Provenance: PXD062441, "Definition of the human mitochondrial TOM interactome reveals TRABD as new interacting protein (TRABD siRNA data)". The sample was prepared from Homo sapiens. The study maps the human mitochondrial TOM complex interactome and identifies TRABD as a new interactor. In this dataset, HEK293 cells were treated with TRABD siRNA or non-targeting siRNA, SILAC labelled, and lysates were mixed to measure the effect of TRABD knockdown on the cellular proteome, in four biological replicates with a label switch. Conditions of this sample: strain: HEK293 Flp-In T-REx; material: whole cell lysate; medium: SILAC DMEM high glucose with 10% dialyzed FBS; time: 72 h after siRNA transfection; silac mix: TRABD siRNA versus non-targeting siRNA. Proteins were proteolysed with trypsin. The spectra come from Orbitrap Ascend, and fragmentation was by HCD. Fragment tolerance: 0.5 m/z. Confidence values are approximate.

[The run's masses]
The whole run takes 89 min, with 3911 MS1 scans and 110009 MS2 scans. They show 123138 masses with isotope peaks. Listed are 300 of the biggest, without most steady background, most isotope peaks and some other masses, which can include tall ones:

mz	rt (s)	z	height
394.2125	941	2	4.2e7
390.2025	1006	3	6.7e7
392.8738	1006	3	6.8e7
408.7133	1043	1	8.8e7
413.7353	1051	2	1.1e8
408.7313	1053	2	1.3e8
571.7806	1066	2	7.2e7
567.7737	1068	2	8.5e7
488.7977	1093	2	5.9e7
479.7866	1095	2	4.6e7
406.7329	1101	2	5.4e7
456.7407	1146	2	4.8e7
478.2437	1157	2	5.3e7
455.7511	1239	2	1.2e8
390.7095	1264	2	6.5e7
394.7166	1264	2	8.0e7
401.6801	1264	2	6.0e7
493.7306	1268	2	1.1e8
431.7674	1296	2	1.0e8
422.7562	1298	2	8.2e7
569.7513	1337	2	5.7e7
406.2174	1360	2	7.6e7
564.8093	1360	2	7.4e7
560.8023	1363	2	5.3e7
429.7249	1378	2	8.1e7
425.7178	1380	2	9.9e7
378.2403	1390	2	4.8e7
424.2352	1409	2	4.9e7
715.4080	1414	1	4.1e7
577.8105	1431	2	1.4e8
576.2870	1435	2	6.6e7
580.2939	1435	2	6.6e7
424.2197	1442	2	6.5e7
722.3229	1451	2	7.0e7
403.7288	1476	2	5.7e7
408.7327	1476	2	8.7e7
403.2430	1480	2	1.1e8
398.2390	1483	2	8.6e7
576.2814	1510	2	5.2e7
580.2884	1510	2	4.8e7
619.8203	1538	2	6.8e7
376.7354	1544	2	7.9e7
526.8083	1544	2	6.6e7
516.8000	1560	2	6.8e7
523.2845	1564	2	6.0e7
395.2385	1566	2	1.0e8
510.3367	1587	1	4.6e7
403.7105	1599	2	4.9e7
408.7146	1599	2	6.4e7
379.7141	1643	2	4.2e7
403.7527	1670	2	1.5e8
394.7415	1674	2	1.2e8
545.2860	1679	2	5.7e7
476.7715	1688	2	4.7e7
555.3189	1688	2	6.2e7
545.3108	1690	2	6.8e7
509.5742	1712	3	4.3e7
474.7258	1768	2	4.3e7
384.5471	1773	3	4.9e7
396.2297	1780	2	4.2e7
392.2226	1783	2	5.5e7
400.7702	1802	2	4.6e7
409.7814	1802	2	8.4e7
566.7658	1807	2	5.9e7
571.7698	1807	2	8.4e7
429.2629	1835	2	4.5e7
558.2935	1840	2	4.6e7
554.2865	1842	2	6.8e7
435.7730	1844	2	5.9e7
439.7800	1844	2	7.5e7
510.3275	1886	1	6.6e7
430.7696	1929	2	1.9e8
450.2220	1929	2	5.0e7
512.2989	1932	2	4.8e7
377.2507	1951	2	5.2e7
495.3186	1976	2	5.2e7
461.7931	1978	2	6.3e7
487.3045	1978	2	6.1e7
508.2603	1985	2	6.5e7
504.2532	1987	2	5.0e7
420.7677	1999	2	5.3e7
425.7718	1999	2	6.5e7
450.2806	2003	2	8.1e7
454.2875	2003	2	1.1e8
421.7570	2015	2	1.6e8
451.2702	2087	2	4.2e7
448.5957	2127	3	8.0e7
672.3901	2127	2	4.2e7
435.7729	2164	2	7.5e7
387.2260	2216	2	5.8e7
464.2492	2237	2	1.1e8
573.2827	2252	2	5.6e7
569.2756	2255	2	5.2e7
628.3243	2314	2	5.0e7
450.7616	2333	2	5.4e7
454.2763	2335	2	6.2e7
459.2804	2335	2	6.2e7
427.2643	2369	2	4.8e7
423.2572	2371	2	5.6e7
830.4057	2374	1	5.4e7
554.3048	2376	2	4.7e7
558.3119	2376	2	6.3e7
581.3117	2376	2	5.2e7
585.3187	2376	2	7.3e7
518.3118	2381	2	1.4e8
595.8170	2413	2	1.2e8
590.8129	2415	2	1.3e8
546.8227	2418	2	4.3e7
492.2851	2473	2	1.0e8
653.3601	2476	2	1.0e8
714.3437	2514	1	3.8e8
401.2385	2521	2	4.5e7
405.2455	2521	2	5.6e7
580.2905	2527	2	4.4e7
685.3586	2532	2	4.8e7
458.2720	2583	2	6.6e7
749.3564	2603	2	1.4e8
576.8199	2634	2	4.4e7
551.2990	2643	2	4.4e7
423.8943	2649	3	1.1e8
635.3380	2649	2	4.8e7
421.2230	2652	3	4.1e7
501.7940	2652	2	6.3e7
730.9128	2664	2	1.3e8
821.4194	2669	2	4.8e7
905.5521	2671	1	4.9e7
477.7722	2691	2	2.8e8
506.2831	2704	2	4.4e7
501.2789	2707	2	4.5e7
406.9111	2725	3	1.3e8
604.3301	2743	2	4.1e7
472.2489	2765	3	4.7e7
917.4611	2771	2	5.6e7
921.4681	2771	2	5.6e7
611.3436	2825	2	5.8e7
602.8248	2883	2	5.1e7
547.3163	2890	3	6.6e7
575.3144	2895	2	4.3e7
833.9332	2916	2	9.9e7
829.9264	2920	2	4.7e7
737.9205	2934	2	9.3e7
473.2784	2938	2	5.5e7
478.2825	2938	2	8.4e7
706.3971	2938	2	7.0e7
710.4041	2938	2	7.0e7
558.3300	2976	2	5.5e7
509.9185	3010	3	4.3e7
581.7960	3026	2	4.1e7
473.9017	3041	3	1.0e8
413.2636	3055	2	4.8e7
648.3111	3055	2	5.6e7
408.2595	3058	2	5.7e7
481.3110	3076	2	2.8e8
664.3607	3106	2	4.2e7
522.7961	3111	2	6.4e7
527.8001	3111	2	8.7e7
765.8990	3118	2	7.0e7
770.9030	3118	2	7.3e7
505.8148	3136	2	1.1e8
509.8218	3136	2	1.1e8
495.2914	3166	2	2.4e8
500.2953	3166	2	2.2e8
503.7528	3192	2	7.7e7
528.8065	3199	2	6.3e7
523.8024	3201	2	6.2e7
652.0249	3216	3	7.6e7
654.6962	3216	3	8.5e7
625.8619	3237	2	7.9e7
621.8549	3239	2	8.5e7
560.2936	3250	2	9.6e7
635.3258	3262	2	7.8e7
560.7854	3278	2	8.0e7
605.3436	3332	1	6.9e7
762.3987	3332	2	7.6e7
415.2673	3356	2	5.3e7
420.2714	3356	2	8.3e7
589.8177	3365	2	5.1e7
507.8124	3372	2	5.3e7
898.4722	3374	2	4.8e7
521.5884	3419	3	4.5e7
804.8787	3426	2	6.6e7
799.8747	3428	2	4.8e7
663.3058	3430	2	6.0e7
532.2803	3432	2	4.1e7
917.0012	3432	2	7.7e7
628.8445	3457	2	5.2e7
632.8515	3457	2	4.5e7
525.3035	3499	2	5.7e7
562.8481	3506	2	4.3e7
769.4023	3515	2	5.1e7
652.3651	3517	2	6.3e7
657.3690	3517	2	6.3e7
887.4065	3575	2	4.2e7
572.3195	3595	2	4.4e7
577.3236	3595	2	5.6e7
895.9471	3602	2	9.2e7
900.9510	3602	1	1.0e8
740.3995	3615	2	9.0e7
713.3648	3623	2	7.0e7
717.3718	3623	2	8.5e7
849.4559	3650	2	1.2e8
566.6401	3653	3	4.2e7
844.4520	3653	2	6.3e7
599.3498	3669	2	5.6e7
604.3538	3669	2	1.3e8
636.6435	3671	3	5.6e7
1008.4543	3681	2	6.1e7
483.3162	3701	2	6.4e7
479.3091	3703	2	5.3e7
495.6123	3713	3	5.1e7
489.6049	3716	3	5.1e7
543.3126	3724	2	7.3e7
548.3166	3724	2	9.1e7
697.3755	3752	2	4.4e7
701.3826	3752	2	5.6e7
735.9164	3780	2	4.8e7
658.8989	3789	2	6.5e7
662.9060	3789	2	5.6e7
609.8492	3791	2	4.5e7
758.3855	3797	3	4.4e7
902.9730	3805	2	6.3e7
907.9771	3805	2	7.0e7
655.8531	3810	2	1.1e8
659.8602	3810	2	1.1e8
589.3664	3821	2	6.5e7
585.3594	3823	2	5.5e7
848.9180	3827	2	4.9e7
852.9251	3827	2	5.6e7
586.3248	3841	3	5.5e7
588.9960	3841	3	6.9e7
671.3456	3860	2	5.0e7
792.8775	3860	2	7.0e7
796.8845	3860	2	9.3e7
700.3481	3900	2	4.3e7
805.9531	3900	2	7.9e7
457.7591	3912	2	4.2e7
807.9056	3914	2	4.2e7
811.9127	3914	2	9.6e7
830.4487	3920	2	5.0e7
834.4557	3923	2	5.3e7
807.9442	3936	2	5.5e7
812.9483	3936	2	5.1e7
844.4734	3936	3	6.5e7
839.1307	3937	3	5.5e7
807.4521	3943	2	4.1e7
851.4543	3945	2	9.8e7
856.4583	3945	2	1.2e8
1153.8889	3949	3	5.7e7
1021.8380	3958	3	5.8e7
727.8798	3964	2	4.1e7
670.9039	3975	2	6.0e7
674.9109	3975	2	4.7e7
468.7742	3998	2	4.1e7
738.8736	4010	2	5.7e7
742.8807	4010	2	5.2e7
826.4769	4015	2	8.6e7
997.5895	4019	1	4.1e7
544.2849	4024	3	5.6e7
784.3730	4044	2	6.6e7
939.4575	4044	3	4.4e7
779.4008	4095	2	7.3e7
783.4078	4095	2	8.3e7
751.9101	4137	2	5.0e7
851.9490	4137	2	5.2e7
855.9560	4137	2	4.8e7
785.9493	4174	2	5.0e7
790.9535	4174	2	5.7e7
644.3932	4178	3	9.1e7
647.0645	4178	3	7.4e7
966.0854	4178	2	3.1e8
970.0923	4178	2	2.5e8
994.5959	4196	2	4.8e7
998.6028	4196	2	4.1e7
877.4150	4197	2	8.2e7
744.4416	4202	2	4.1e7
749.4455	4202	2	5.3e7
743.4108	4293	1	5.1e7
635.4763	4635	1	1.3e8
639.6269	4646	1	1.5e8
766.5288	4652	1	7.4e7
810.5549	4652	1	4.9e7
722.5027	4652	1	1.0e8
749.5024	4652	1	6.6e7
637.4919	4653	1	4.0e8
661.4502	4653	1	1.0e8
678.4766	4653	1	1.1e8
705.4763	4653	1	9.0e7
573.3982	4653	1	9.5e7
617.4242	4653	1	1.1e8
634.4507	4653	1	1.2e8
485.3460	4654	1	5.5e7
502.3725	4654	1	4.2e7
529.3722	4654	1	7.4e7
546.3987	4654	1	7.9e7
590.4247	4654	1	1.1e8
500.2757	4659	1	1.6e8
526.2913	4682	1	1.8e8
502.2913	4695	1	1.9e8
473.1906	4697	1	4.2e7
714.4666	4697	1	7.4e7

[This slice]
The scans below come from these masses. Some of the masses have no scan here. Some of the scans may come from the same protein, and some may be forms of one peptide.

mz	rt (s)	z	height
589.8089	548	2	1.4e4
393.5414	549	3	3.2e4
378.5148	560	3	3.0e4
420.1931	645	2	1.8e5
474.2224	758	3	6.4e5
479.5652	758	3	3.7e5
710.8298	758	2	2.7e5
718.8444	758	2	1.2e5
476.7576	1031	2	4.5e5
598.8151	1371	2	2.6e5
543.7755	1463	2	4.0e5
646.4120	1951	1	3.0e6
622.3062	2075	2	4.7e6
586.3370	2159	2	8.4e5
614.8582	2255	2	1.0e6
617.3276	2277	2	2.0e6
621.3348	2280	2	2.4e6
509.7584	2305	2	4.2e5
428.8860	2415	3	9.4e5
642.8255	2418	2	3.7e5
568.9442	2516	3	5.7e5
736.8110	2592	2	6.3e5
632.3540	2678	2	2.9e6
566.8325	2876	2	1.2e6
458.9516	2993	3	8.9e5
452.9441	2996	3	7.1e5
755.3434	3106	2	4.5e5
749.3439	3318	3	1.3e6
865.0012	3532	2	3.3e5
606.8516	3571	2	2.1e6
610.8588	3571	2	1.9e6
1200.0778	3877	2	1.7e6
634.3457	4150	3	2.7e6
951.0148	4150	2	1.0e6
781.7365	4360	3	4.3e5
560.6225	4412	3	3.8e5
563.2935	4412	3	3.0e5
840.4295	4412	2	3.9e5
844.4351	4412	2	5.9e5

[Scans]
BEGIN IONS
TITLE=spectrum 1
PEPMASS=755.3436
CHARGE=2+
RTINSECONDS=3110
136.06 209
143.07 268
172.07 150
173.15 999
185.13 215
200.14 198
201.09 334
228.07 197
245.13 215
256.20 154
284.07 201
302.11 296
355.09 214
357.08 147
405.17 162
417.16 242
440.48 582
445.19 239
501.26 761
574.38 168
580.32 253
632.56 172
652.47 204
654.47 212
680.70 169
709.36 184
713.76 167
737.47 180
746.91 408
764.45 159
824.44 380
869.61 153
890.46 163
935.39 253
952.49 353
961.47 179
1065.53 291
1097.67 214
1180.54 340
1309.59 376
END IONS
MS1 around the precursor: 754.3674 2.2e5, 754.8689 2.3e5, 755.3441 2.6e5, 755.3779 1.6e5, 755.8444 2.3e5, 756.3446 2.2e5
Peak identities:
| m/z | ion |
|---|---|
| 136.06 | imm. Y |
| 173.15 | a(2)+ |
| 201.09 | b(2)+ |
| 302.11 | a(3)+ or y(2)+ |
| 417.16 | y(3)+ |
| 445.19 | b(4)+ |
| 580.32 | y(4)+ |
| 709.36 | y(5)+ |
| 824.44 | y(6)+ |
| 935.39 | y(7)-NH3+ |
| 952.49 | y(7)+ |
| 1065.53 | y(8)+ |
| 1180.54 | y(9)+ |
| 1309.59 | y(10)+ |
Possible peptides:
1. SLEDLQDEYDFK[Label:13C(6)15N(2)]	very strong
Source protein: Signal transducer and activator of transcription 1-alpha/beta (STAT1, P42224)

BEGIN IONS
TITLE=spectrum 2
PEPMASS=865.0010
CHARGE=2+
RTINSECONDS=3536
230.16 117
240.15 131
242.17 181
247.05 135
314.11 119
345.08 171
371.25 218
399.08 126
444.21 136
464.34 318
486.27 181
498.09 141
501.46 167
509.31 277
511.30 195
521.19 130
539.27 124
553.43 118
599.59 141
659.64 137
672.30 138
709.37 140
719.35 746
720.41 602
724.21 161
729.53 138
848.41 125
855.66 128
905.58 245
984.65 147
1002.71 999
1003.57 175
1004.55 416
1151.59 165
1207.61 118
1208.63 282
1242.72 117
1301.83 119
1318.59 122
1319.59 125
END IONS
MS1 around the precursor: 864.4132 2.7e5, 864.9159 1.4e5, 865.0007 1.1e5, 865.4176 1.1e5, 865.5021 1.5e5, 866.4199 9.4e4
Peak identities:
| m/z | ion |
|---|---|
| 464.34 | y(4)+ |
| 486.27 | b(5)+ |
| 709.37 | b(7)-H2O+ |
| 729.53 | y(14)++ |
| 905.58 | y(9)+ |
| 984.65 | y(10)-H2O+ |
| 1002.71 | y(10)+ |
| 1003.57 | y(10)+ 13C |
Possible peptides:
1. LTGDVLQPPGTSVPIVK[Label:13C(6)15N(2)]	moderate
Source protein: Sex comb on midleg-like protein 2 (SCML2, Q9UQR0), if the peptide is right

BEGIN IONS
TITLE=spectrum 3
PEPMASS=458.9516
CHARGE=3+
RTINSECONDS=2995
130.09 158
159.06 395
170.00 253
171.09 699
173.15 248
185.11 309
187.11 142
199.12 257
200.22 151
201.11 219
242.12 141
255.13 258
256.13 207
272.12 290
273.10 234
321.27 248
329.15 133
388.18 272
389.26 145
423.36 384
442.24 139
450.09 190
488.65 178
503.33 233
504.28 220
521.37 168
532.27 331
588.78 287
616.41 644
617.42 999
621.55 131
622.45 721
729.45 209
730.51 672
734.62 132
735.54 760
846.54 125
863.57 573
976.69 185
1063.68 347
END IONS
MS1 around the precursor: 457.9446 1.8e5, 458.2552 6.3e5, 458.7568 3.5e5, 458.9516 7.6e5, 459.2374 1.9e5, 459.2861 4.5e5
Peak identities:
| m/z | ion |
|---|---|
| 171.09 | a(2)+ |
| 185.11 | y(1)+ |
| 199.12 | b(2)+ |
| 321.27 | y(2)+ |
| 423.36 | y(7)-H2O++ |
| 488.65 | y(8)++ |
| 503.33 | y(4)-H2O+ |
| 521.37 | y(4)+ |
| 532.27 | y(9)++ |
| 588.78 | y(10)++ |
| 622.45 | y(5)+ |
| 735.54 | y(6)+ |
| 846.54 | y(7)-NH3+ |
| 863.57 | y(7)+ |
| 976.69 | y(8)+ |
| 1063.68 | y(9)+ |
Possible peptides:
1. VVISLQLTAEK[Label:13C(6)15N(2)]R[Label:13C(6)15N(4)]	very strong
Source protein: Peroxiredoxin-6 (PRDX6, P30041)

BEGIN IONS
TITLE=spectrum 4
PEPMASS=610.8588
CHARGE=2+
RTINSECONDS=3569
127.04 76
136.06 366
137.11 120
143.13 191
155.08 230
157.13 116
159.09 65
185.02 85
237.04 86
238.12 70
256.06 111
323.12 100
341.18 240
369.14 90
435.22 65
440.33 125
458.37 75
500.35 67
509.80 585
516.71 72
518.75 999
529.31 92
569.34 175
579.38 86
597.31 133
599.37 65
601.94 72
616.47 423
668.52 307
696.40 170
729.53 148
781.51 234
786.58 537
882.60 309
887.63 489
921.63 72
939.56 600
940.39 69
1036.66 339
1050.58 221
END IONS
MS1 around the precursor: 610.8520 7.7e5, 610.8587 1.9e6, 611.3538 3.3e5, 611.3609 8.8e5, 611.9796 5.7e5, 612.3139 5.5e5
Peak identities:
| m/z | ion |
|---|---|
| 155.08 | y(1)+ |
| 157.13 | a(2)+ |
| 159.09 | imm. W |
| 341.18 | y(2)+ |
| 440.33 | y(3)+ or b(5)+ |
| 509.80 | y(9)-H2O++ |
| 518.75 | y(9)++ |
| 569.34 | y(4)+ |
| 601.94 | precursor-H2O++ |
| 668.52 | y(5)+ |
| 781.51 | y(6)+ or b(8)+ |
| 882.60 | y(7)+ |
| 921.63 | y(8)-H2O+ |
| 939.56 | y(8)+ |
| 940.39 | y(8)+ 13C |
| 1036.66 | y(9)+ |
Possible peptides:
1. LAPGTIVEVWK[Label:13C(6)15N(2)]	very strong
Source protein: Beta-hexosaminidase subunit beta (HEXB, P07686)

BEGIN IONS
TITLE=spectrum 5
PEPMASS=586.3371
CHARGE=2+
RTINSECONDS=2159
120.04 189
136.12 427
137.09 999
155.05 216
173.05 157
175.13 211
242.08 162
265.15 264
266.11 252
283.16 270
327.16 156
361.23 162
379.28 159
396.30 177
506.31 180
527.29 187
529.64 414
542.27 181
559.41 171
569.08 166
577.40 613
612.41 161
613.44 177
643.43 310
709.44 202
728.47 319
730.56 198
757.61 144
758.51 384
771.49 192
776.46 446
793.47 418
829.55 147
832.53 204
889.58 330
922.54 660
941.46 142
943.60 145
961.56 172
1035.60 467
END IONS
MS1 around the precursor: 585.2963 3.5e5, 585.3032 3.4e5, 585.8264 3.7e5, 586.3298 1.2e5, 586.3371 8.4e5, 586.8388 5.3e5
Peak identities:
| m/z | ion |
|---|---|
| 120.04 | imm. F |
| 136.12 | imm. Y |
| 137.09 | y(1)-H2O+ |
| 155.05 | y(1)+ |
| 265.15 | y(2)-H2O+ |
| 283.16 | y(2)+ |
| 361.23 | b(3)-H2O+ |
| 379.28 | b(3)+ |
| 396.30 | y(3)+ |
| 542.27 | y(4)-NH3+ |
| 559.41 | y(4)+ |
| 577.40 | precursor-H2O++ |
| 613.44 | b(5)+ |
| 758.51 | b(6)-H2O+ |
| 776.46 | b(6)+ |
| 793.47 | y(6)+ |
| 889.58 | b(7)+ |
| 922.54 | y(7)+ |
| 1035.60 | y(8)+ |
Possible peptides:
1. K[Label:13C(6)15N(2)]LESFYIQK[Label:13C(6)15N(2)]	very strong
Source protein: Beta-hexosaminidase subunit beta (HEXB, P07686)

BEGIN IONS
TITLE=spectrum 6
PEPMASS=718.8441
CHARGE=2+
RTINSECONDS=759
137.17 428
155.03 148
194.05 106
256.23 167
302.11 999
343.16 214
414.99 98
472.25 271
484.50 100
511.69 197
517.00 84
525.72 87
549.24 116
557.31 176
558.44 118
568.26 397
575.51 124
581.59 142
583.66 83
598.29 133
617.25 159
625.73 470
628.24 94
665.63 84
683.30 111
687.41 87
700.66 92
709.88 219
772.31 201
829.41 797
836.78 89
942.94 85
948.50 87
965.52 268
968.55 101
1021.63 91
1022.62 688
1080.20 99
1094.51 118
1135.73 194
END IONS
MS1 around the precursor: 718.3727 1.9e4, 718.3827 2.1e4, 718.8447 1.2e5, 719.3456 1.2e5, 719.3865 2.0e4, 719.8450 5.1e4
Peak identities:
| m/z | ion |
|---|---|
| 137.17 | y(1)-H2O+ |
| 155.03 | y(1)+ |
| 256.23 | y(2)+ |
| 302.11 | b(3)+ |
| 343.16 | y(3)+ |
| 472.25 | b(5)+ or y(4)+ |
| 568.26 | y(11)++ |
| 625.73 | y(12)++ |
| 683.30 | y(13)++ |
| 709.88 | precursor-H2O++ |
| 772.31 | y(7)+ |
| 829.41 | y(8)+ |
| 948.50 | y(9)-NH3+ or b(10)-NH3+ |
| 965.52 | y(9)+ |
| 1022.62 | y(10)+ |
| 1094.51 | b(11)+ |
| 1135.73 | y(11)+ |
Possible peptides:
1. ADDLGK[Label:13C(6)15N(2)]GGNEESTK[Label:13C(6)15N(2)]	very strong
Source protein: Superoxide dismutase [Cu-Zn] (SOD1, P00441)

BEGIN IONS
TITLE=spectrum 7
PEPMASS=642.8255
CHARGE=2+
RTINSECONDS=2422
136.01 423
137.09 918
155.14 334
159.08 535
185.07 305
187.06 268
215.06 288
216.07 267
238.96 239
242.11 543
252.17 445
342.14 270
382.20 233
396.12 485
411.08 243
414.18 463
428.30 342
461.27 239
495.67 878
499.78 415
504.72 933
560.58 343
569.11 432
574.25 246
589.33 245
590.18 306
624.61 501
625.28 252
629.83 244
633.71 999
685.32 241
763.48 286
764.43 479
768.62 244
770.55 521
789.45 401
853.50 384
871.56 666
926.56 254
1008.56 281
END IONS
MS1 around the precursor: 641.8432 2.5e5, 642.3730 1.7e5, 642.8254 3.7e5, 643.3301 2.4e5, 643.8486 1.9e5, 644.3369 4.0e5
Peak identities:
| m/z | ion |
|---|---|
| 137.09 | y(1)-H2O+ |
| 155.14 | y(1)+ |
| 159.08 | imm. W |
| 242.11 | y(2)+ |
| 396.12 | b(3)-H2O+ |
| 414.18 | b(3)+ |
| 428.30 | y(3)+ |
| 504.72 | y(9)++ |
| 633.71 | precursor-H2O++ |
| 770.55 | y(7)+ |
| 871.56 | y(8)+ |
| 1008.56 | y(9)+ |
Possible peptides:
1. EFHTTGLAWSK[Label:13C(6)15N(2)]	very strong
Source protein: Adenylyl cyclase-associated protein 1 (CAP1, Q01518)

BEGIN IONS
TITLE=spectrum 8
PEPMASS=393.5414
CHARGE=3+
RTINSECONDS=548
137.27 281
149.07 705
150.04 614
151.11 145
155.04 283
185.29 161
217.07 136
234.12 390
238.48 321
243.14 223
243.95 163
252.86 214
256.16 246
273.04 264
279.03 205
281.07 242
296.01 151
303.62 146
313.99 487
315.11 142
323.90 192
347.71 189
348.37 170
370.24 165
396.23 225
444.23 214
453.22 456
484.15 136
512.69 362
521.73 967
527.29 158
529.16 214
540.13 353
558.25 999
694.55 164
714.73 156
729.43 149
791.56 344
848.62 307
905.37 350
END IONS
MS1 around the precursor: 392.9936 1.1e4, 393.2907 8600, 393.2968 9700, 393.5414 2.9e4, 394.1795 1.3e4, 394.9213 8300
Peak identities:
| m/z | ion |
|---|---|
| 185.29 | y(1)+ |
| 234.12 | b(5)-H2O++ |
| 243.14 | b(5)++ |
| 256.16 | b(2)-H2O+ |
| 313.99 | y(2)+ |
| 347.71 | y(5)++ |
| 370.24 | b(4)-H2O+ |
| 396.23 | y(6)++ |
| 444.23 | y(8)-H2O++ |
| 453.22 | y(8)++ |
| 521.73 | y(9)++ |
| 558.25 | y(4)+ |
| 694.55 | y(5)+ |
| 791.56 | y(6)+ |
| 848.62 | y(7)+ |
| 905.37 | y(8)+ |
Possible peptides:
1. K[Label:13C(6)15N(2)]HGGPK[Label:13C(6)15N(2)]DEER[Label:13C(6)15N(4)]	very strong
Source protein: Superoxide dismutase [Cu-Zn] (SOD1, P00441)

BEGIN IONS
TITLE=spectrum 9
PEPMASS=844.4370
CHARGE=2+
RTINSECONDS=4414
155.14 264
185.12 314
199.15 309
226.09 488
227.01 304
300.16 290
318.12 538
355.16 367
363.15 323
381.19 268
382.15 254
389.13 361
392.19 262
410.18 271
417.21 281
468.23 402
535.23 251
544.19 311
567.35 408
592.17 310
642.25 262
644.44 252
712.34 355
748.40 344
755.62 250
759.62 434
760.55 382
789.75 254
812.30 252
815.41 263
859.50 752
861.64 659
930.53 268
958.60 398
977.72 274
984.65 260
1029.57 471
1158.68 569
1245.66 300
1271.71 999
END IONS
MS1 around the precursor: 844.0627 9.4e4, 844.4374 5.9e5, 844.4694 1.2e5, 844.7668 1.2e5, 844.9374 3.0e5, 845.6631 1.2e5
Peak identities:
| m/z | ion |
|---|---|
| 155.14 | y(1)+ |
| 300.16 | b(3)-H2O+ |
| 318.12 | b(3)+ |
| 355.16 | y(3)+ |
| 417.21 | b(4)+ |
| 468.23 | y(4)+ |
| 642.25 | b(6)-NH3+ |
| 712.34 | y(6)+ |
| 859.50 | y(7)+ |
| 958.60 | y(8)+ |
| 1029.57 | y(9)+ |
| 1158.68 | y(10)+ |
| 1271.71 | y(11)+ |
Possible peptides:
1. ADMVIEAVFEDLSLK[Label:13C(6)15N(2)]	very strong
Source protein: Trifunctional enzyme subunit alpha, mitochondrial (HADHA, P40939)

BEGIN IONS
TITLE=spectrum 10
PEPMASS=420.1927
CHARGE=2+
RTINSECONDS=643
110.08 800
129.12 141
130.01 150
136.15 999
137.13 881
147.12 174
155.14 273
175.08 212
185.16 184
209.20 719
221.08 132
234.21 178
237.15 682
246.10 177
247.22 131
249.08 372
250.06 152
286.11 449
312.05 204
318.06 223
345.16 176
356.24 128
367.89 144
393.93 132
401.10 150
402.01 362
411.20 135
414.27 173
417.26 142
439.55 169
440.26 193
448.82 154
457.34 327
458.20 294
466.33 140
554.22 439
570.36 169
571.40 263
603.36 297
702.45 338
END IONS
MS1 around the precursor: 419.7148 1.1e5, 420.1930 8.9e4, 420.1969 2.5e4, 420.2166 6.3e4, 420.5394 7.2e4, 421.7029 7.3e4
Peak identities:
| m/z | ion |
|---|---|
| 155.14 | y(1)+ |
| 209.20 | a(2)+ |
| 237.15 | b(2)+ |
| 286.11 | y(2)+ |
| 401.10 | y(3)+ |
| 554.22 | b(5)+ |
| 603.36 | y(5)+ |
| 702.45 | y(6)+ |
Possible peptides:
1. HVSDDMK[Label:13C(6)15N(2)]	very strong
Source protein: Adenylyl cyclase-associated protein 1 (CAP1, Q01518)

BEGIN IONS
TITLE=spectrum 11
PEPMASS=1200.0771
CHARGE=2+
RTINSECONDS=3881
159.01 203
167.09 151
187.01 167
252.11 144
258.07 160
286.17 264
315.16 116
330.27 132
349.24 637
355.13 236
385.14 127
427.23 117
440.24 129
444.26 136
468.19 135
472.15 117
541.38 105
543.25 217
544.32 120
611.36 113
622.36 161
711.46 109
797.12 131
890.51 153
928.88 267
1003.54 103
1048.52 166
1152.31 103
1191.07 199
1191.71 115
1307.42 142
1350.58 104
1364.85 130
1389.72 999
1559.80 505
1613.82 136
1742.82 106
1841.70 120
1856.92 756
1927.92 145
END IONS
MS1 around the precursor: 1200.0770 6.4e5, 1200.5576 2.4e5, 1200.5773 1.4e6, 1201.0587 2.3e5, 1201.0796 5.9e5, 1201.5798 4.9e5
Peak identities:
| m/z | ion |
|---|---|
| 159.01 | imm. W |
| 167.09 | y(1)-H2O+ |
| 187.01 | a(2)+ |
| 258.07 | a(3)+ |
| 286.17 | b(3)+ |
| 444.26 | a(4)+ |
| 468.19 | y(4)-NH3+ |
| 472.15 | b(4)+ |
| 543.25 | b(5)+ |
| 622.36 | b(6)-H2O+ |
| 890.51 | y(8)+ |
| 928.88 | y(18)++ |
| 1003.54 | y(9)+ |
| 1048.52 | y(20)-H2O++ |
| 1191.07 | precursor-H2O++ |
| 1389.72 | y(13)+ |
| 1559.80 | y(15)+ |
| 1742.82 | y(17)-NH3+ |
| 1856.92 | y(18)+ |
| 1927.92 | y(19)+ |
Possible peptides:
1. DVAWAPSIGLPTSTIASC[Carbamidomethyl]SQDGR[Label:13C(6)15N(4)]	strong
Source protein: Protein SEC13 homolog (SEC13, P55735)

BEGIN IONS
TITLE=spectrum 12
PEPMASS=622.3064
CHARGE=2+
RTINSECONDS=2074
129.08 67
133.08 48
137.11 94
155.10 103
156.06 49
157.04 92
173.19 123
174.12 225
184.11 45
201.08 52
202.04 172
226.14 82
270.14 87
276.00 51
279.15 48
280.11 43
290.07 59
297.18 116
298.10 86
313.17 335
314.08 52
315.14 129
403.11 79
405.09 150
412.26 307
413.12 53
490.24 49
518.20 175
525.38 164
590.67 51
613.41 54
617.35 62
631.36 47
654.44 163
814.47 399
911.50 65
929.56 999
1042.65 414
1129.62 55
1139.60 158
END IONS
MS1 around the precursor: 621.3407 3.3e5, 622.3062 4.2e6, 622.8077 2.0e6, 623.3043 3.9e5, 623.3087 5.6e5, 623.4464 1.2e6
Peak identities:
| m/z | ion |
|---|---|
| 137.11 | y(1)-H2O+ |
| 155.10 | y(1)+ |
| 174.12 | a(2)+ |
| 184.11 | b(2)-H2O+ |
| 202.04 | b(2)+ |
| 226.14 | y(2)+ |
| 297.18 | b(3)-H2O+ |
| 313.17 | y(3)+ |
| 315.14 | b(3)+ |
| 412.26 | y(4)+ |
| 525.38 | y(5)+ |
| 613.41 | precursor-H2O++ |
| 654.44 | y(6)+ |
| 814.47 | y(7)+ |
| 911.50 | y(8)-H2O+ |
| 929.56 | y(8)+ |
| 1042.65 | y(9)+ |
| 1129.62 | y(10)+ |
Possible peptides:
1. NSLDC[Carbamidomethyl]EIVSAK[Label:13C(6)15N(2)]	very strong
Source protein: Adenylyl cyclase-associated protein 1 (CAP1, Q01518)

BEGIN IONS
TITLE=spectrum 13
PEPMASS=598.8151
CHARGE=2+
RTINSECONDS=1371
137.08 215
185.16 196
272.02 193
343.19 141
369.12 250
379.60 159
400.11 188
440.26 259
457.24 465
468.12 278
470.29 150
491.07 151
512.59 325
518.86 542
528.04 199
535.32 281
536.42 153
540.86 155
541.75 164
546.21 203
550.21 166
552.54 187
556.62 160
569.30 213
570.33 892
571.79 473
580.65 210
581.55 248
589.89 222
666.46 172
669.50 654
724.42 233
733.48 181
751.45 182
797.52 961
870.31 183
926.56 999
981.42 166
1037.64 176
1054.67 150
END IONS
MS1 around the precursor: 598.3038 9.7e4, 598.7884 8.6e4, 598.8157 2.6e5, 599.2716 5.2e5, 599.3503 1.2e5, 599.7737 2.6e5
Peak identities:
| m/z | ion |
|---|---|
| 185.16 | y(1)+ |
| 272.02 | y(2)+ |
| 343.19 | y(3)+ |
| 400.11 | b(4)+ |
| 440.26 | y(4)-NH3+ |
| 457.24 | y(4)+ |
| 518.86 | y(9)-H2O++ |
| 528.04 | y(9)++ or b(5)+ |
| 570.33 | y(5)+ |
| 589.89 | precursor-H2O++ |
| 669.50 | y(6)+ |
| 797.52 | y(7)+ |
| 926.56 | y(8)+ |
| 1054.67 | y(9)+ |
Possible peptides:
1. AAQEQVLNASR[Label:13C(6)15N(4)]	very strong
Source protein: DnaJ homolog subfamily C member 2 (DNAJC2, Q99543)

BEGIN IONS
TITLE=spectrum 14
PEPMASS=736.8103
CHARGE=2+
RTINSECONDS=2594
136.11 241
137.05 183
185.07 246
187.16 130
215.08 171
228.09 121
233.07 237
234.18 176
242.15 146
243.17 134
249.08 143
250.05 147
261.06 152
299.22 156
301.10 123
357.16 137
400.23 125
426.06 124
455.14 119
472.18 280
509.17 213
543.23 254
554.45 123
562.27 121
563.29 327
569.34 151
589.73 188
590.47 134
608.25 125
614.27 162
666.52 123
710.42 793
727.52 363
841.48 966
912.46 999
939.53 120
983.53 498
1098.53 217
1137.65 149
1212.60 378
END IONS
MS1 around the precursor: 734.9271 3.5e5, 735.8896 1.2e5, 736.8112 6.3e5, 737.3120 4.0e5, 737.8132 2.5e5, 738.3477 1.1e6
Peak identities:
| m/z | ion |
|---|---|
| 136.11 | imm. Y |
| 185.07 | y(1)+ |
| 233.07 | a(2)+ |
| 261.06 | b(2)+ |
| 299.22 | y(2)+ |
| 357.16 | b(3)-H2O+ |
| 400.23 | y(3)+ |
| 472.18 | b(4)-H2O+ |
| 543.23 | b(5)-H2O+ |
| 563.29 | y(4)+ |
| 614.27 | b(6)-H2O+ |
| 710.42 | y(5)+ |
| 727.52 | precursor-H2O++ |
| 841.48 | y(6)+ |
| 912.46 | y(7)+ |
| 983.53 | y(8)+ |
| 1098.53 | y(9)+ |
| 1212.60 | y(10)+ |
Possible peptides:
1. EMNDAAMFYTNR[Label:13C(6)15N(4)]	very strong
Source protein: Adenylyl cyclase-associated protein 1 (CAP1, Q01518)

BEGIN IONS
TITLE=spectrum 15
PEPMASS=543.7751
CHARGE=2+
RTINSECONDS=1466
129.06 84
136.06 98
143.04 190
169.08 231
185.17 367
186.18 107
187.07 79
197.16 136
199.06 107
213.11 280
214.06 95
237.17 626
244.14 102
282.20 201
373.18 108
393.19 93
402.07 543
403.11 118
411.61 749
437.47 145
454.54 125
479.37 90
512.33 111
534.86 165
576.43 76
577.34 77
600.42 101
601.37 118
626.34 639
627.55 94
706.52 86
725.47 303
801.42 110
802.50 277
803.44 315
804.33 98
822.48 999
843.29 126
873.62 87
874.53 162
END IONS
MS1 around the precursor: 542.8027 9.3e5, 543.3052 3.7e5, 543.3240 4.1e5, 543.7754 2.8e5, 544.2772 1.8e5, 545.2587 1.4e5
Peak identities:
| m/z | ion |
|---|---|
| 136.06 | imm. Y |
| 185.17 | y(1)+ |
| 237.17 | a(2)+ |
| 393.19 | y(3)-H2O+ |
| 411.61 | y(7)++ |
| 512.33 | y(4)+ |
| 534.86 | precursor-H2O++ |
| 626.34 | y(5)+ |
| 725.47 | y(6)+ |
| 822.48 | y(7)+ |
Possible peptides:
1. TYPVNTPER[Label:13C(6)15N(4)]	very strong
Source protein: DnaJ homolog subfamily C member 2 (DNAJC2, Q99543)

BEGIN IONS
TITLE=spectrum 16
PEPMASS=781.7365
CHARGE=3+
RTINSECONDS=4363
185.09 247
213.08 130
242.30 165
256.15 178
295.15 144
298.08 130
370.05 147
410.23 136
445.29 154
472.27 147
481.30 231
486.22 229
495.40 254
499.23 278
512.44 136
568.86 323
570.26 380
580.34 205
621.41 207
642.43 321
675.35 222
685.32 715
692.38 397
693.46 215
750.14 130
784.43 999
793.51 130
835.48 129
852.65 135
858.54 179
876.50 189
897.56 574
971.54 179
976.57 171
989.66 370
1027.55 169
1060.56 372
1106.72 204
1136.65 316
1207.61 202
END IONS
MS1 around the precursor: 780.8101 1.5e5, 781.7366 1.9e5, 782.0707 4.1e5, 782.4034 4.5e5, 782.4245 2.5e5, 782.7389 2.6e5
Peak identities:
| m/z | ion |
|---|---|
| 185.09 | y(1)+ |
| 242.30 | y(2)+ or b(2)+ |
| 481.30 | y(4)-H2O+ |
| 495.40 | b(9)++ |
| 499.23 | y(4)+ |
| 568.86 | b(10)++ |
| 570.26 | y(5)+ |
| 621.41 | b(5)+ |
| 642.43 | b(11)++ |
| 675.35 | b(6)-NH3+ |
| 685.32 | y(6)+ |
| 692.38 | b(6)+ |
| 693.46 | b(6)+ 13C |
| 784.43 | y(7)+ |
| 858.54 | b(8)-H2O+ |
| 876.50 | b(8)+ |
| 897.56 | y(8)+ |
| 971.54 | b(9)-H2O+ |
| 989.66 | b(9)+ |
| 1060.56 | y(9)+ |
| 1136.65 | b(10)+ |
| 1207.61 | y(10)+ |
Possible peptides:
1. QLHELAPSIFFYLVDAEQGR[Label:13C(6)15N(4)]	very strong
Source protein: ER membrane protein complex subunit 1 (EMC1, Q8N766)

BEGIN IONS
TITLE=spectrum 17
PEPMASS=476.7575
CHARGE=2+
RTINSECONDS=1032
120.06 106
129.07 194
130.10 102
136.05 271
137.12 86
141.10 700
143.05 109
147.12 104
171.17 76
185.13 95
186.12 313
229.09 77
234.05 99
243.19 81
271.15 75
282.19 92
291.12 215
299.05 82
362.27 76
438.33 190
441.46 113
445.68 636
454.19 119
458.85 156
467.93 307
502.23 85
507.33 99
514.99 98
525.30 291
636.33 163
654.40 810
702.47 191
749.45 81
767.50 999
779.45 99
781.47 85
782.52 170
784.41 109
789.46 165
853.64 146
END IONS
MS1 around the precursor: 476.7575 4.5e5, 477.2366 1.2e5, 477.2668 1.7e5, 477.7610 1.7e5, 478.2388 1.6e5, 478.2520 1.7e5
Peak identities:
| m/z | ion |
|---|---|
| 120.06 | imm. F |
| 129.07 | y(1)-H2O+ |
| 147.12 | y(1)+ |
| 186.12 | b(1)+ |
| 234.05 | y(2)+ |
| 271.15 | a(2)+ |
| 282.19 | b(2)-NH3+ |
| 291.12 | y(3)+ |
| 299.05 | b(2)+ |
| 438.33 | y(4)+ |
| 467.93 | precursor-H2O++ |
| 507.33 | y(5)-H2O+ |
| 525.30 | y(5)+ |
| 636.33 | y(6)-H2O+ |
| 654.40 | y(6)+ |
| 702.47 | b(6)-NH3+ |
| 749.45 | y(7)-H2O+ |
| 767.50 | y(7)+ |
| 789.46 | b(7)-NH3+ |
Possible peptides:
1. [Carbamidomethyl]-KIESFGSK	strong
Source protein: Peptidyl-prolyl cis-trans isomerase F, mitochondrial (PPIF, P30405)

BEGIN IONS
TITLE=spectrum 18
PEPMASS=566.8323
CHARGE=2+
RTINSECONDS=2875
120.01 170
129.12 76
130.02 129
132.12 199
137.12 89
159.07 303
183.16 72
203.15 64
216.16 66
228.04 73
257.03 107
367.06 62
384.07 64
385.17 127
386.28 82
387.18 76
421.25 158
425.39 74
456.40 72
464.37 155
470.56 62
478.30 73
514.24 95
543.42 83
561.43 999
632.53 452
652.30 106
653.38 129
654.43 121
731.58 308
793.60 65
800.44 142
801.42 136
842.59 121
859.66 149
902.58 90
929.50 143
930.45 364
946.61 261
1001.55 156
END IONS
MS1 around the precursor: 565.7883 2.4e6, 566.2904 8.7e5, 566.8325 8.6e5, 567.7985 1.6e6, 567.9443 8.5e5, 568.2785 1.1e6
Peak identities:
| m/z | ion |
|---|---|
| 137.12 | y(1)-H2O+ |
| 385.17 | b(3)-NH3+ |
| 464.37 | y(4)+ |
| 543.42 | y(5)-H2O+ |
| 561.43 | y(5)+ |
| 632.53 | y(6)+ |
| 652.30 | b(6)-NH3+ |
| 731.58 | y(7)+ |
| 842.59 | y(8)-NH3+ |
| 859.66 | y(8)+ |
| 946.61 | y(9)+ |
Possible peptides:
1. WSQVAPPVLK[Label:13C(6)15N(2)]	very strong
Source protein: ER membrane protein complex subunit 1 (EMC1, Q8N766)

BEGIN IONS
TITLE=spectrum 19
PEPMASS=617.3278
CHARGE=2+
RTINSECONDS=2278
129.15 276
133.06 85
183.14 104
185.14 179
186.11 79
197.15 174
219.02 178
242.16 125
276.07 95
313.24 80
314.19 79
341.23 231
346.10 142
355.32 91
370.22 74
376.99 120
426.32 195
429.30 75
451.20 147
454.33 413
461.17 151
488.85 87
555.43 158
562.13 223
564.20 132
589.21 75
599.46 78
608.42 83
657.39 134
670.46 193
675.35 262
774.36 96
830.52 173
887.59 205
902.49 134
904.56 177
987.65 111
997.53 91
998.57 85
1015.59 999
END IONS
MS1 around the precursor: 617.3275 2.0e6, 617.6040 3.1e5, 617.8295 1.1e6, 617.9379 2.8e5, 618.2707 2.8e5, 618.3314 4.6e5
Peak identities:
| m/z | ion |
|---|---|
| 219.02 | y(2)+ |
| 242.16 | b(2)+ |
| 313.24 | a(3)+ |
| 341.23 | b(3)+ |
| 426.32 | a(4)+ |
| 454.33 | b(4)+ |
| 555.43 | b(5)+ |
| 564.20 | y(5)+ |
| 608.42 | precursor-H2O++ |
| 670.46 | b(6)+ |
| 830.52 | b(7)+ |
| 887.59 | b(8)+ |
| 997.53 | b(9)-H2O+ |
| 1015.59 | b(9)+ |
Possible peptides:
1. KIVITDC[Carbamidomethyl]GQLS	very strong
Source protein: Peptidyl-prolyl cis-trans isomerase F, mitochondrial (PPIF, P30405)

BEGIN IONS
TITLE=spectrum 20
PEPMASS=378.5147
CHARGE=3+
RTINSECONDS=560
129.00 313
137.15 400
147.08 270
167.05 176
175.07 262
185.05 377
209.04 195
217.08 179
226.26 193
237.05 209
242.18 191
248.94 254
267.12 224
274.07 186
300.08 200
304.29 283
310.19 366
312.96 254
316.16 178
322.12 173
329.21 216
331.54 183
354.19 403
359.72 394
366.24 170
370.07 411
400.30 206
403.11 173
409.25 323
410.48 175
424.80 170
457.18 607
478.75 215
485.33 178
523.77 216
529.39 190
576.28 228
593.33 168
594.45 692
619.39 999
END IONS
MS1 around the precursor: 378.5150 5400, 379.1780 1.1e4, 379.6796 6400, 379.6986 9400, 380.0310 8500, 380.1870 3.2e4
Peak identities:
| m/z | ion |
|---|---|
| 147.08 | a(2)+ |
| 167.05 | y(1)-H2O+ |
| 175.07 | b(2)+ |
| 185.05 | y(1)+ |
| 242.18 | y(2)+ |
| 370.07 | y(3)+ |
| 457.18 | y(4)+ |
| 523.77 | y(9)++ |
| 594.45 | y(5)+ |
Possible peptides:
1. SSEHVHSQGR[Label:13C(6)15N(4)]	very strong
Source protein: ER membrane protein complex subunit 1 (EMC1, Q8N766)

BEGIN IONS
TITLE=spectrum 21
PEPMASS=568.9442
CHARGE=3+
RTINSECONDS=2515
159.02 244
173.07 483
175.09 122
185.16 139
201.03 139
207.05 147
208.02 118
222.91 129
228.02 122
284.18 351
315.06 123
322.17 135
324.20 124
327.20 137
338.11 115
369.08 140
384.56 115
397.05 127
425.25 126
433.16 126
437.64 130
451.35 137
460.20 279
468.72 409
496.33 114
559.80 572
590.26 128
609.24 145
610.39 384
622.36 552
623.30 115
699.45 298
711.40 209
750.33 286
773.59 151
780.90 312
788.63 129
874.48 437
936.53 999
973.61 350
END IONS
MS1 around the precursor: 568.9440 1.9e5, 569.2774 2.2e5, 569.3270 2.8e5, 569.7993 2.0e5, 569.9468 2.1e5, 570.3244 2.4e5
Peak identities:
| m/z | ion |
|---|---|
| 185.16 | y(1)+ |
| 284.18 | y(2)+ |
| 437.64 | y(7)++ or y(11)+++ |
| 496.33 | y(4)-NH3+ |
| 610.39 | y(5)+ |
| 699.45 | y(12)++ |
| 711.40 | y(6)+ |
| 780.90 | y(13)++ |
| 874.48 | y(7)+ |
| 973.61 | y(8)+ |
Possible peptides:
1. GSYSLSHVYTPNDVR[Label:13C(6)15N(4)]	very strong
Source protein: Beta-hexosaminidase subunit beta (HEXB, P07686)

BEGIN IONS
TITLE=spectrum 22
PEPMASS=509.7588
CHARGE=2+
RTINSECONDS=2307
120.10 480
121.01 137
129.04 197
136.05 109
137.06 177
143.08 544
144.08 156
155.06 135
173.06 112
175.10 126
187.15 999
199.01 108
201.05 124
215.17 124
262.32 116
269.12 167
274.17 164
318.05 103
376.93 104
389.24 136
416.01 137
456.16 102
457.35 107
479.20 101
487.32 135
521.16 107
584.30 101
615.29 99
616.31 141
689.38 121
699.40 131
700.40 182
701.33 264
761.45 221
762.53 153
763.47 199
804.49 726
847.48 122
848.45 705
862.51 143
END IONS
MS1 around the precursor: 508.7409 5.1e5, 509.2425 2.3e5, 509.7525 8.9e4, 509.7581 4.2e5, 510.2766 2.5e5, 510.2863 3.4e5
Peak identities:
| m/z | ion |
|---|---|
| 120.10 | imm. F |
| 137.06 | y(1)-H2O+ |
| 155.06 | y(1)+ |
| 187.15 | a(2)+ |
| 215.17 | b(2)+ |
| 269.12 | y(2)+ |
| 416.01 | y(3)+ |
| 487.32 | y(4)+ |
| 689.38 | y(6)+ |
| 804.49 | y(7)+ |
Possible peptides:
1. TLDAMAFNK[Label:13C(6)15N(2)]	very strong
Source protein: Beta-hexosaminidase subunit beta (HEXB, P07686)

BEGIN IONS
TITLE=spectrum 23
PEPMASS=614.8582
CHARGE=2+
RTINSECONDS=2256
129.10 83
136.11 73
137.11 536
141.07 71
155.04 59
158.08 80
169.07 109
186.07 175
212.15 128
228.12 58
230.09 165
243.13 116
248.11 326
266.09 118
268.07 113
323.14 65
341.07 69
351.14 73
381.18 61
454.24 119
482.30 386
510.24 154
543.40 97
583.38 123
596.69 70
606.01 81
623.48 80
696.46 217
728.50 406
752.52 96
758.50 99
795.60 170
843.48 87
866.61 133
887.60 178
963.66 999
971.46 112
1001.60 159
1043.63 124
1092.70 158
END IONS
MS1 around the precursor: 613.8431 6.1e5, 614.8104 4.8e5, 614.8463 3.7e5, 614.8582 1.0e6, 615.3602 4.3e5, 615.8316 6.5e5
Peak identities:
| m/z | ion |
|---|---|
| 137.11 | y(1)-H2O+ |
| 155.04 | y(1)+ |
| 212.15 | y(2)+ |
| 248.11 | b(2)-H2O+ |
| 266.09 | b(2)+ |
| 323.14 | y(3)-H2O+ |
| 341.07 | y(3)+ |
| 454.24 | y(4)+ |
| 482.30 | y(9)++ |
| 583.38 | y(5)+ |
| 606.01 | precursor-H2O++ |
| 696.46 | y(6)+ |
| 758.50 | b(7)-NH3+ |
| 795.60 | y(7)+ |
| 866.61 | y(8)+ |
| 963.66 | y(9)+ |
| 1092.70 | y(10)+ |
Possible peptides:
1. K[Label:13C(6)15N(2)]EPAVLELEGK[Label:13C(6)15N(2)]	very strong
Source protein: Adenylyl cyclase-associated protein 1 (CAP1, Q01518)

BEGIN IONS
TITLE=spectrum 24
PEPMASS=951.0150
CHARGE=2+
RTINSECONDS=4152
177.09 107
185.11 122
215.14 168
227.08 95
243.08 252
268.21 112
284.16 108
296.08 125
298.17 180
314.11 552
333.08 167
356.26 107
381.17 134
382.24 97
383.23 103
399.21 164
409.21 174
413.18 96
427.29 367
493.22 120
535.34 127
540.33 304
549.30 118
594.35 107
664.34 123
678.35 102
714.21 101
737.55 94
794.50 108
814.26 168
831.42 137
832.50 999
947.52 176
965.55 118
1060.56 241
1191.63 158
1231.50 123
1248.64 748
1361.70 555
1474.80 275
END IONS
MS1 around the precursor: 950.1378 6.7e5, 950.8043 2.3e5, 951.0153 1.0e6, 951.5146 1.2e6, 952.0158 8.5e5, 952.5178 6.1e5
Peak identities:
| m/z | ion |
|---|---|
| 215.14 | a(2)+ |
| 243.08 | b(2)+ |
| 284.16 | y(2)+ |
| 296.08 | b(3)-H2O+ |
| 314.11 | b(3)+ |
| 381.17 | y(3)-H2O+ |
| 399.21 | y(3)+ |
| 409.21 | b(4)-H2O+ |
| 427.29 | b(4)+ |
| 535.34 | y(4)+ |
| 540.33 | b(5)+ |
| 664.34 | y(5)+ |
| 794.50 | y(14)++ |
| 832.50 | y(7)+ |
| 947.52 | y(8)+ |
| 1060.56 | y(9)+ |
| 1191.63 | y(10)+ |
| 1248.64 | y(11)+ |
| 1361.70 | y(12)+ |
| 1474.80 | y(13)+ |
Possible peptides:
1. ELAILLGMLDPAEK[Label:13C(6)15N(2)]DEK[Label:13C(6)15N(2)]	very strong
Source protein: Peroxiredoxin-6 (PRDX6, P30041)

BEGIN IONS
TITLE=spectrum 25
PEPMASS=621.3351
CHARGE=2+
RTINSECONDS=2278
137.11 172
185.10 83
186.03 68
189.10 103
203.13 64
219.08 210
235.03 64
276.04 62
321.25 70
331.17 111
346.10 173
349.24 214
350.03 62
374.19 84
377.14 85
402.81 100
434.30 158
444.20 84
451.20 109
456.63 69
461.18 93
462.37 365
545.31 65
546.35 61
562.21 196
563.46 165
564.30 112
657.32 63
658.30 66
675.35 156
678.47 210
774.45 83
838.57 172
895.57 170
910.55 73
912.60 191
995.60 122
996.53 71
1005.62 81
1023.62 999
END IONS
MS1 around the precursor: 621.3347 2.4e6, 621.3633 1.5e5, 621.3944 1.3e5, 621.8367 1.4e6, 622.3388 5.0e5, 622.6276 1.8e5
Compared with scan 19, the neutral mass is about 8.01 Da heavier. Recurring here: scan 19's y(2)+ and y(5)+. Moved by the same mass: scan 19's b(3)+ to 349.24, b(4)+ to 462.37, b(5)+ to 563.46, b(6)+ to 678.47, b(7)+ to 838.57.
Peak identities:
| m/z | ion |
|---|---|
| 219.08 | y(2)+ |
| 321.25 | a(3)+ |
| 349.24 | b(3)+ |
| 462.37 | b(4)+ |
| 545.31 | b(5)-H2O+ |
| 563.46 | b(5)+ |
| 564.30 | y(5)+ |
| 678.47 | b(6)+ |
| 838.57 | b(7)+ |
| 895.57 | b(8)+ |
| 995.60 | a(9)+ |
| 1005.62 | b(9)-H2O+ |
| 1023.62 | b(9)+ |
Possible peptides:
1. K[Label:13C(6)15N(2)]IVITDC[Carbamidomethyl]GQLS	very strong
Source protein: Peptidyl-prolyl cis-trans isomerase F, mitochondrial (PPIF, P30405)

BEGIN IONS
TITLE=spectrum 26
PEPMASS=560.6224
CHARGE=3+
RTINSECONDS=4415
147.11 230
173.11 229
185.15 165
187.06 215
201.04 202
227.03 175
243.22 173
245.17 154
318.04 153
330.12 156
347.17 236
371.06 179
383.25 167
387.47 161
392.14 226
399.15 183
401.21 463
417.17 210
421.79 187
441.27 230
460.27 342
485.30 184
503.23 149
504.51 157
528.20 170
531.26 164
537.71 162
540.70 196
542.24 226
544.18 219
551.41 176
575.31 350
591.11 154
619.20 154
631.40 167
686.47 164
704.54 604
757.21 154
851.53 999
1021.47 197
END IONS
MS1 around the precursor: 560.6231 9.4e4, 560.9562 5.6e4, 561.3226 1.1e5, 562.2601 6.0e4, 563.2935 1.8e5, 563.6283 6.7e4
Against scan 9, the neutral mass is about 8.01 Da lighter. Shared peaks include that scan's b(3)+ and b(4)+. Shifted by that mass: scan 9's y(1)+ to 147.11, y(3)+ to 347.17, y(4)+ to 460.27, y(6)+ to 704.54, y(7)+ to 851.53.
Peak identities:
| m/z | ion |
|---|---|
| 147.11 | y(1)+ |
| 187.06 | b(2)+ |
| 318.04 | b(3)+ |
| 330.12 | y(3)-NH3+ or b(6)++ |
| 347.17 | y(3)+ |
| 399.15 | b(4)-H2O+ |
| 417.17 | b(4)+ |
| 460.27 | y(4)+ |
| 575.31 | y(5)+ |
| 704.54 | y(6)+ |
| 851.53 | y(7)+ |
| 1021.47 | y(9)+ |
Possible peptides:
1. ADMVIEAVFEDLSLK	very strong
Source protein: Trifunctional enzyme subunit alpha, mitochondrial (HADHA, P40939)

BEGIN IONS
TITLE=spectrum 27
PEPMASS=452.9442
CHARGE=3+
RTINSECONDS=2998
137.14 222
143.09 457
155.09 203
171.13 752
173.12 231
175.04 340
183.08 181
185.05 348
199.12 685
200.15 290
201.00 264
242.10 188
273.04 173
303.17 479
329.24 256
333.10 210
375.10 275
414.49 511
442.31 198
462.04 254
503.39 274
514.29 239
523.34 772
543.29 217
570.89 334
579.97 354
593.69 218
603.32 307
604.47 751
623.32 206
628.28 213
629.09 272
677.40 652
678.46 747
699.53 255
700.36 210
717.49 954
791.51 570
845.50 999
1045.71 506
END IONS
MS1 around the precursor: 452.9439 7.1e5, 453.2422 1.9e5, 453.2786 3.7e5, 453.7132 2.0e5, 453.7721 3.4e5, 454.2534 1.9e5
Against scan 3, this peptide measures about 18.02 Da lighter. The peaks in common include that scan's b(2)+. Moved by the same mass: scan 3's y(2)+ to 303.17, y(4)+ to 503.39, y(5)+ to 604.47, y(6)+ to 717.49, y(7)+ to 845.50.
Peak identities:
| m/z | ion |
|---|---|
| 171.13 | a(2)+ |
| 175.04 | y(1)+ |
| 199.12 | b(2)+ |
| 303.17 | y(2)+ |
| 503.39 | y(4)+ |
| 514.29 | y(9)-H2O++ |
| 523.34 | y(9)++ |
| 579.97 | y(10)++ |
| 604.47 | y(5)+ |
| 717.49 | y(6)+ |
| 845.50 | y(7)+ |
| 1045.71 | y(9)+ |
Possible peptides:
1. VVISLQLTAEKR	very strong
Source protein: Peroxiredoxin-6 (PRDX6, P30041)

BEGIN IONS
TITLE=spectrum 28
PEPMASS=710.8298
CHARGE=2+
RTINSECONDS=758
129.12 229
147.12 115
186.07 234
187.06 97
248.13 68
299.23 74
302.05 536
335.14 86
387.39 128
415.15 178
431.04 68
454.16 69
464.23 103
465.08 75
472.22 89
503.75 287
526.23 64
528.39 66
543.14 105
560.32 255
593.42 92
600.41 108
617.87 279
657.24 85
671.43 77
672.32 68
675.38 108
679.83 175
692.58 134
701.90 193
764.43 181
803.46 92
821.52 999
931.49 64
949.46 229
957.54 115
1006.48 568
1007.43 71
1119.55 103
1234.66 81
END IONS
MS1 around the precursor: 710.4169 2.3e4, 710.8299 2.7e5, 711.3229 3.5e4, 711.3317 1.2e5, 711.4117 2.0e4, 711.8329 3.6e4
Compared with scan 6, this peptide measures about 16.03 Da lighter. Recurring here: that scan's b(3)+. Shifted by that mass, divided by the ion's charge: that scan's y(9)+ to 949.46, y(10)+ to 1006.48, y(11)+ to 1119.55, y(11)++ to 560.32, y(12)++ to 617.87.
Peak identities:
| m/z | ion |
|---|---|
| 129.12 | y(1)-H2O+ |
| 147.12 | y(1)+ |
| 187.06 | b(2)+ |
| 248.13 | y(2)+ |
| 302.05 | b(3)+ |
| 335.14 | y(3)+ |
| 415.15 | b(4)+ |
| 454.16 | b(5)-H2O+ |
| 464.23 | y(4)+ |
| 472.22 | b(5)+ |
| 503.75 | y(10)++ |
| 560.32 | y(11)++ |
| 593.42 | y(5)+ |
| 600.41 | b(6)+ |
| 617.87 | y(12)++ |
| 657.24 | b(7)+ |
| 675.38 | y(13)++ |
| 701.90 | precursor-H2O++ |
| 764.43 | y(7)+ |
| 821.52 | y(8)+ |
| 931.49 | y(9)-H2O+ |
| 949.46 | y(9)+ |
| 957.54 | b(10)+ |
| 1006.48 | y(10)+ |
| 1007.43 | y(10)+ 13C |
| 1119.55 | y(11)+ |
| 1234.66 | y(12)+ |
Possible peptides:
1. ADDLGKGGNEESTK	very strong
Source protein: Superoxide dismutase [Cu-Zn] (SOD1, P00441)

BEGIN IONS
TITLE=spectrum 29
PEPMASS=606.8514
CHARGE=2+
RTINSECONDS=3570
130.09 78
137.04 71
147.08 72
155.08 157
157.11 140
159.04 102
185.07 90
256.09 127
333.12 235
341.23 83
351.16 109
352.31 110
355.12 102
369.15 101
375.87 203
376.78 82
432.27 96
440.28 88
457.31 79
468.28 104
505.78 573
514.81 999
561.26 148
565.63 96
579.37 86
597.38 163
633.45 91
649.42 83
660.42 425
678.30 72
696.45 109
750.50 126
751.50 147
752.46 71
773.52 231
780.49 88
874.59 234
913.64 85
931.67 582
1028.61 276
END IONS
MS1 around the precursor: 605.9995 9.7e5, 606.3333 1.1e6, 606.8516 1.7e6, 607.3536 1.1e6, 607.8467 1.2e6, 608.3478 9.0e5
Compared with scan 4, this peptide measures about 8.01 Da lighter. Moved by the same mass: scan 4's y(1)+ to 147.08, y(2)+ to 333.12, y(4)+ to 561.26, y(5)+ to 660.42, y(7)+ to 874.59.
Peak identities:
| m/z | ion |
|---|---|
| 130.09 | y(1)-NH3+ |
| 147.08 | y(1)+ |
| 157.11 | a(2)+ |
| 159.04 | imm. W |
| 185.07 | b(2)+ |
| 333.12 | y(2)+ |
| 432.27 | y(3)+ |
| 440.28 | b(5)+ |
| 457.31 | y(8)-H2O++ |
| 505.78 | y(9)-H2O++ |
| 514.81 | y(9)++ |
| 561.26 | y(4)+ |
| 660.42 | y(5)+ |
| 773.52 | y(6)+ |
| 874.59 | y(7)+ |
| 913.64 | y(8)-H2O+ |
| 931.67 | y(8)+ |
| 1028.61 | y(9)+ |
Possible peptides:
1. LAPGTIVEVWK	very strong
Source protein: Beta-hexosaminidase subunit beta (HEXB, P07686)

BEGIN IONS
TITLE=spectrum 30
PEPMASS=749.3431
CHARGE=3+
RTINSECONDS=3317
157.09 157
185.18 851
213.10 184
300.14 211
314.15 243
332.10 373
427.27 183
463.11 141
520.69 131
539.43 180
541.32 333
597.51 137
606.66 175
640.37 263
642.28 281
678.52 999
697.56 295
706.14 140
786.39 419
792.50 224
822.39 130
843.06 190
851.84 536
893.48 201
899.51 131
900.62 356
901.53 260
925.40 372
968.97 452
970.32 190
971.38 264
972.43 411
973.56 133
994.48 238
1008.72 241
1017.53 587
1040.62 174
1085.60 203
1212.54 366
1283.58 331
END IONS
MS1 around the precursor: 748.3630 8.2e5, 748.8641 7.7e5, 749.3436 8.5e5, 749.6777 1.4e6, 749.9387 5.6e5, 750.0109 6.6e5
Peak identities:
| m/z | ion |
|---|---|
| 185.18 | a(2)+ |
| 213.10 | b(2)+ |
| 427.27 | y(5)+ |
| 520.69 | y(10)++ |
| 541.32 | y(6)+ |
| 606.66 | y(12)++ |
| 642.28 | y(13)++ |
| 678.52 | y(7)+ |
| 697.56 | y(14)-H2O++ |
| 706.14 | y(14)++ |
| 786.39 | y(15)++ |
| 792.50 | y(8)+ |
| 843.06 | y(16)-H2O++ |
| 851.84 | y(16)++ |
| 893.48 | y(9)+ |
| 925.40 | y(17)++ |
| 968.97 | y(18)++ |
| 1017.53 | y(19)++ |
| 1040.62 | y(10)+ |
| 1212.54 | y(12)+ |
| 1283.58 | y(13)+ |
Possible peptides:
1. VIPSFMC[Carbamidomethyl]QAGDFTNHNGTGGK[Label:13C(6)15N(2)]	very strong
Source protein: Peptidyl-prolyl cis-trans isomerase F, mitochondrial (PPIF, P30405)

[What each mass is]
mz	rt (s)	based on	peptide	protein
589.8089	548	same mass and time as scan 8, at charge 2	K[Label:13C(6)15N(2)]HGGPK[Label:13C(6)15N(2)]DEER[Label:13C(6)15N(4)]	SOD1
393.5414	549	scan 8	K[Label:13C(6)15N(2)]HGGPK[Label:13C(6)15N(2)]DEER[Label:13C(6)15N(4)]	SOD1
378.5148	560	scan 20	SSEHVHSQGR[Label:13C(6)15N(4)]	EMC1
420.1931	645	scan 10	HVSDDMK[Label:13C(6)15N(2)]	CAP1
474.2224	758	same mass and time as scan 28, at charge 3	ADDLGKGGNEESTK	SOD1
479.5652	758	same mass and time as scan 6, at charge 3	ADDLGK[Label:13C(6)15N(2)]GGNEESTK[Label:13C(6)15N(2)]	SOD1
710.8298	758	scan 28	ADDLGKGGNEESTK	SOD1
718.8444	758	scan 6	ADDLGK[Label:13C(6)15N(2)]GGNEESTK[Label:13C(6)15N(2)]	SOD1
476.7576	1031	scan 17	[Carbamidomethyl]-KIESFGSK	PPIF
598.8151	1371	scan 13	AAQEQVLNASR[Label:13C(6)15N(4)]	DNAJC2
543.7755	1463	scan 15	TYPVNTPER[Label:13C(6)15N(4)]	DNAJC2
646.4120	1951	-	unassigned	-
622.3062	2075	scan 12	NSLDC[Carbamidomethyl]EIVSAK[Label:13C(6)15N(2)]	CAP1
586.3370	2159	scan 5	K[Label:13C(6)15N(2)]LESFYIQK[Label:13C(6)15N(2)]	HEXB
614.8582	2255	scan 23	K[Label:13C(6)15N(2)]EPAVLELEGK[Label:13C(6)15N(2)]	CAP1
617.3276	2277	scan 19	KIVITDC[Carbamidomethyl]GQLS	PPIF
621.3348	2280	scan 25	K[Label:13C(6)15N(2)]IVITDC[Carbamidomethyl]GQLS	PPIF
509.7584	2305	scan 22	TLDAMAFNK[Label:13C(6)15N(2)]	HEXB
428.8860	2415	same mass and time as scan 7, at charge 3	EFHTTGLAWSK[Label:13C(6)15N(2)]	CAP1
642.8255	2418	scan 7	EFHTTGLAWSK[Label:13C(6)15N(2)]	CAP1
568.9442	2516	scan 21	GSYSLSHVYTPNDVR[Label:13C(6)15N(4)]	HEXB
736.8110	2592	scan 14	EMNDAAMFYTNR[Label:13C(6)15N(4)]	CAP1
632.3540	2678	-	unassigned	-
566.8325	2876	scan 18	WSQVAPPVLK[Label:13C(6)15N(2)]	EMC1
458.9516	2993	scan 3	VVISLQLTAEK[Label:13C(6)15N(2)]R[Label:13C(6)15N(4)]	PRDX6
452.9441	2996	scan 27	VVISLQLTAEKR	PRDX6
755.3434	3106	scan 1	SLEDLQDEYDFK[Label:13C(6)15N(2)]	STAT1
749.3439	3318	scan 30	VIPSFMC[Carbamidomethyl]QAGDFTNHNGTGGK[Label:13C(6)15N(2)]	PPIF
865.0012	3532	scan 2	LTGDVLQPPGTSVPIVK[Label:13C(6)15N(2)] (uncertain)	SCML2, if the peptide is right
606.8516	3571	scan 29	LAPGTIVEVWK	HEXB
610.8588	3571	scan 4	LAPGTIVEVWK[Label:13C(6)15N(2)]	HEXB
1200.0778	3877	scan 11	DVAWAPSIGLPTSTIASC[Carbamidomethyl]SQDGR[Label:13C(6)15N(4)]	SEC13
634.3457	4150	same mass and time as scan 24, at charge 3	ELAILLGMLDPAEK[Label:13C(6)15N(2)]DEK[Label:13C(6)15N(2)]	PRDX6
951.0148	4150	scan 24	ELAILLGMLDPAEK[Label:13C(6)15N(2)]DEK[Label:13C(6)15N(2)]	PRDX6
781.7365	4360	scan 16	QLHELAPSIFFYLVDAEQGR[Label:13C(6)15N(4)]	EMC1
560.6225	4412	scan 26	ADMVIEAVFEDLSLK	HADHA
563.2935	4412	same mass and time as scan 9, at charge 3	ADMVIEAVFEDLSLK[Label:13C(6)15N(2)]	HADHA
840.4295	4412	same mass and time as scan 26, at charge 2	ADMVIEAVFEDLSLK	HADHA
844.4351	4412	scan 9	ADMVIEAVFEDLSLK[Label:13C(6)15N(2)]	HADHA

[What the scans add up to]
- Scans 3, 24 and 27: 2 peptides of Peroxiredoxin-6 (PRDX6, P30041). These scans cover residues 109-125 and 163-174 of its 224 residues.
- Scans 4, 5, 21, 22 and 29: 4 peptides of Beta-hexosaminidase subunit beta (HEXB, P07686). These scans cover residues 222-230, 258-272, 382-390 and 415-425 of its 556 residues.
- Scans 6, 8 and 28: 2 peptides of Superoxide dismutase [Cu-Zn] (SOD1, P00441). These scans cover residues 71-80 and 124-137 of its 154 residues.
- Scans 7, 10, 12, 14 and 23: 5 peptides of Adenylyl cyclase-associated protein 1 (CAP1, Q01518). These scans cover residues 156-167, 199-209, 273-279, 317-327 and 423-433 of its 475 residues.
- Scans 13 and 15: 2 peptides of DnaJ homolog subfamily C member 2 (DNAJC2, Q99543). These scans cover residues 568-576 and 608-618 of its 621 residues.
- Scans 16, 18 and 20: 3 peptides of ER membrane protein complex subunit 1 (EMC1, Q8N766). These scans cover residues 611-620, 661-680 and 715-724 of its 993 residues.
- Scans 17, 19, 25 and 30: 3 peptides of Peptidyl-prolyl cis-trans isomerase F, mitochondrial (PPIF, P30405). These scans cover residues 98-118, 183-190 and 197-207 of its 207 residues.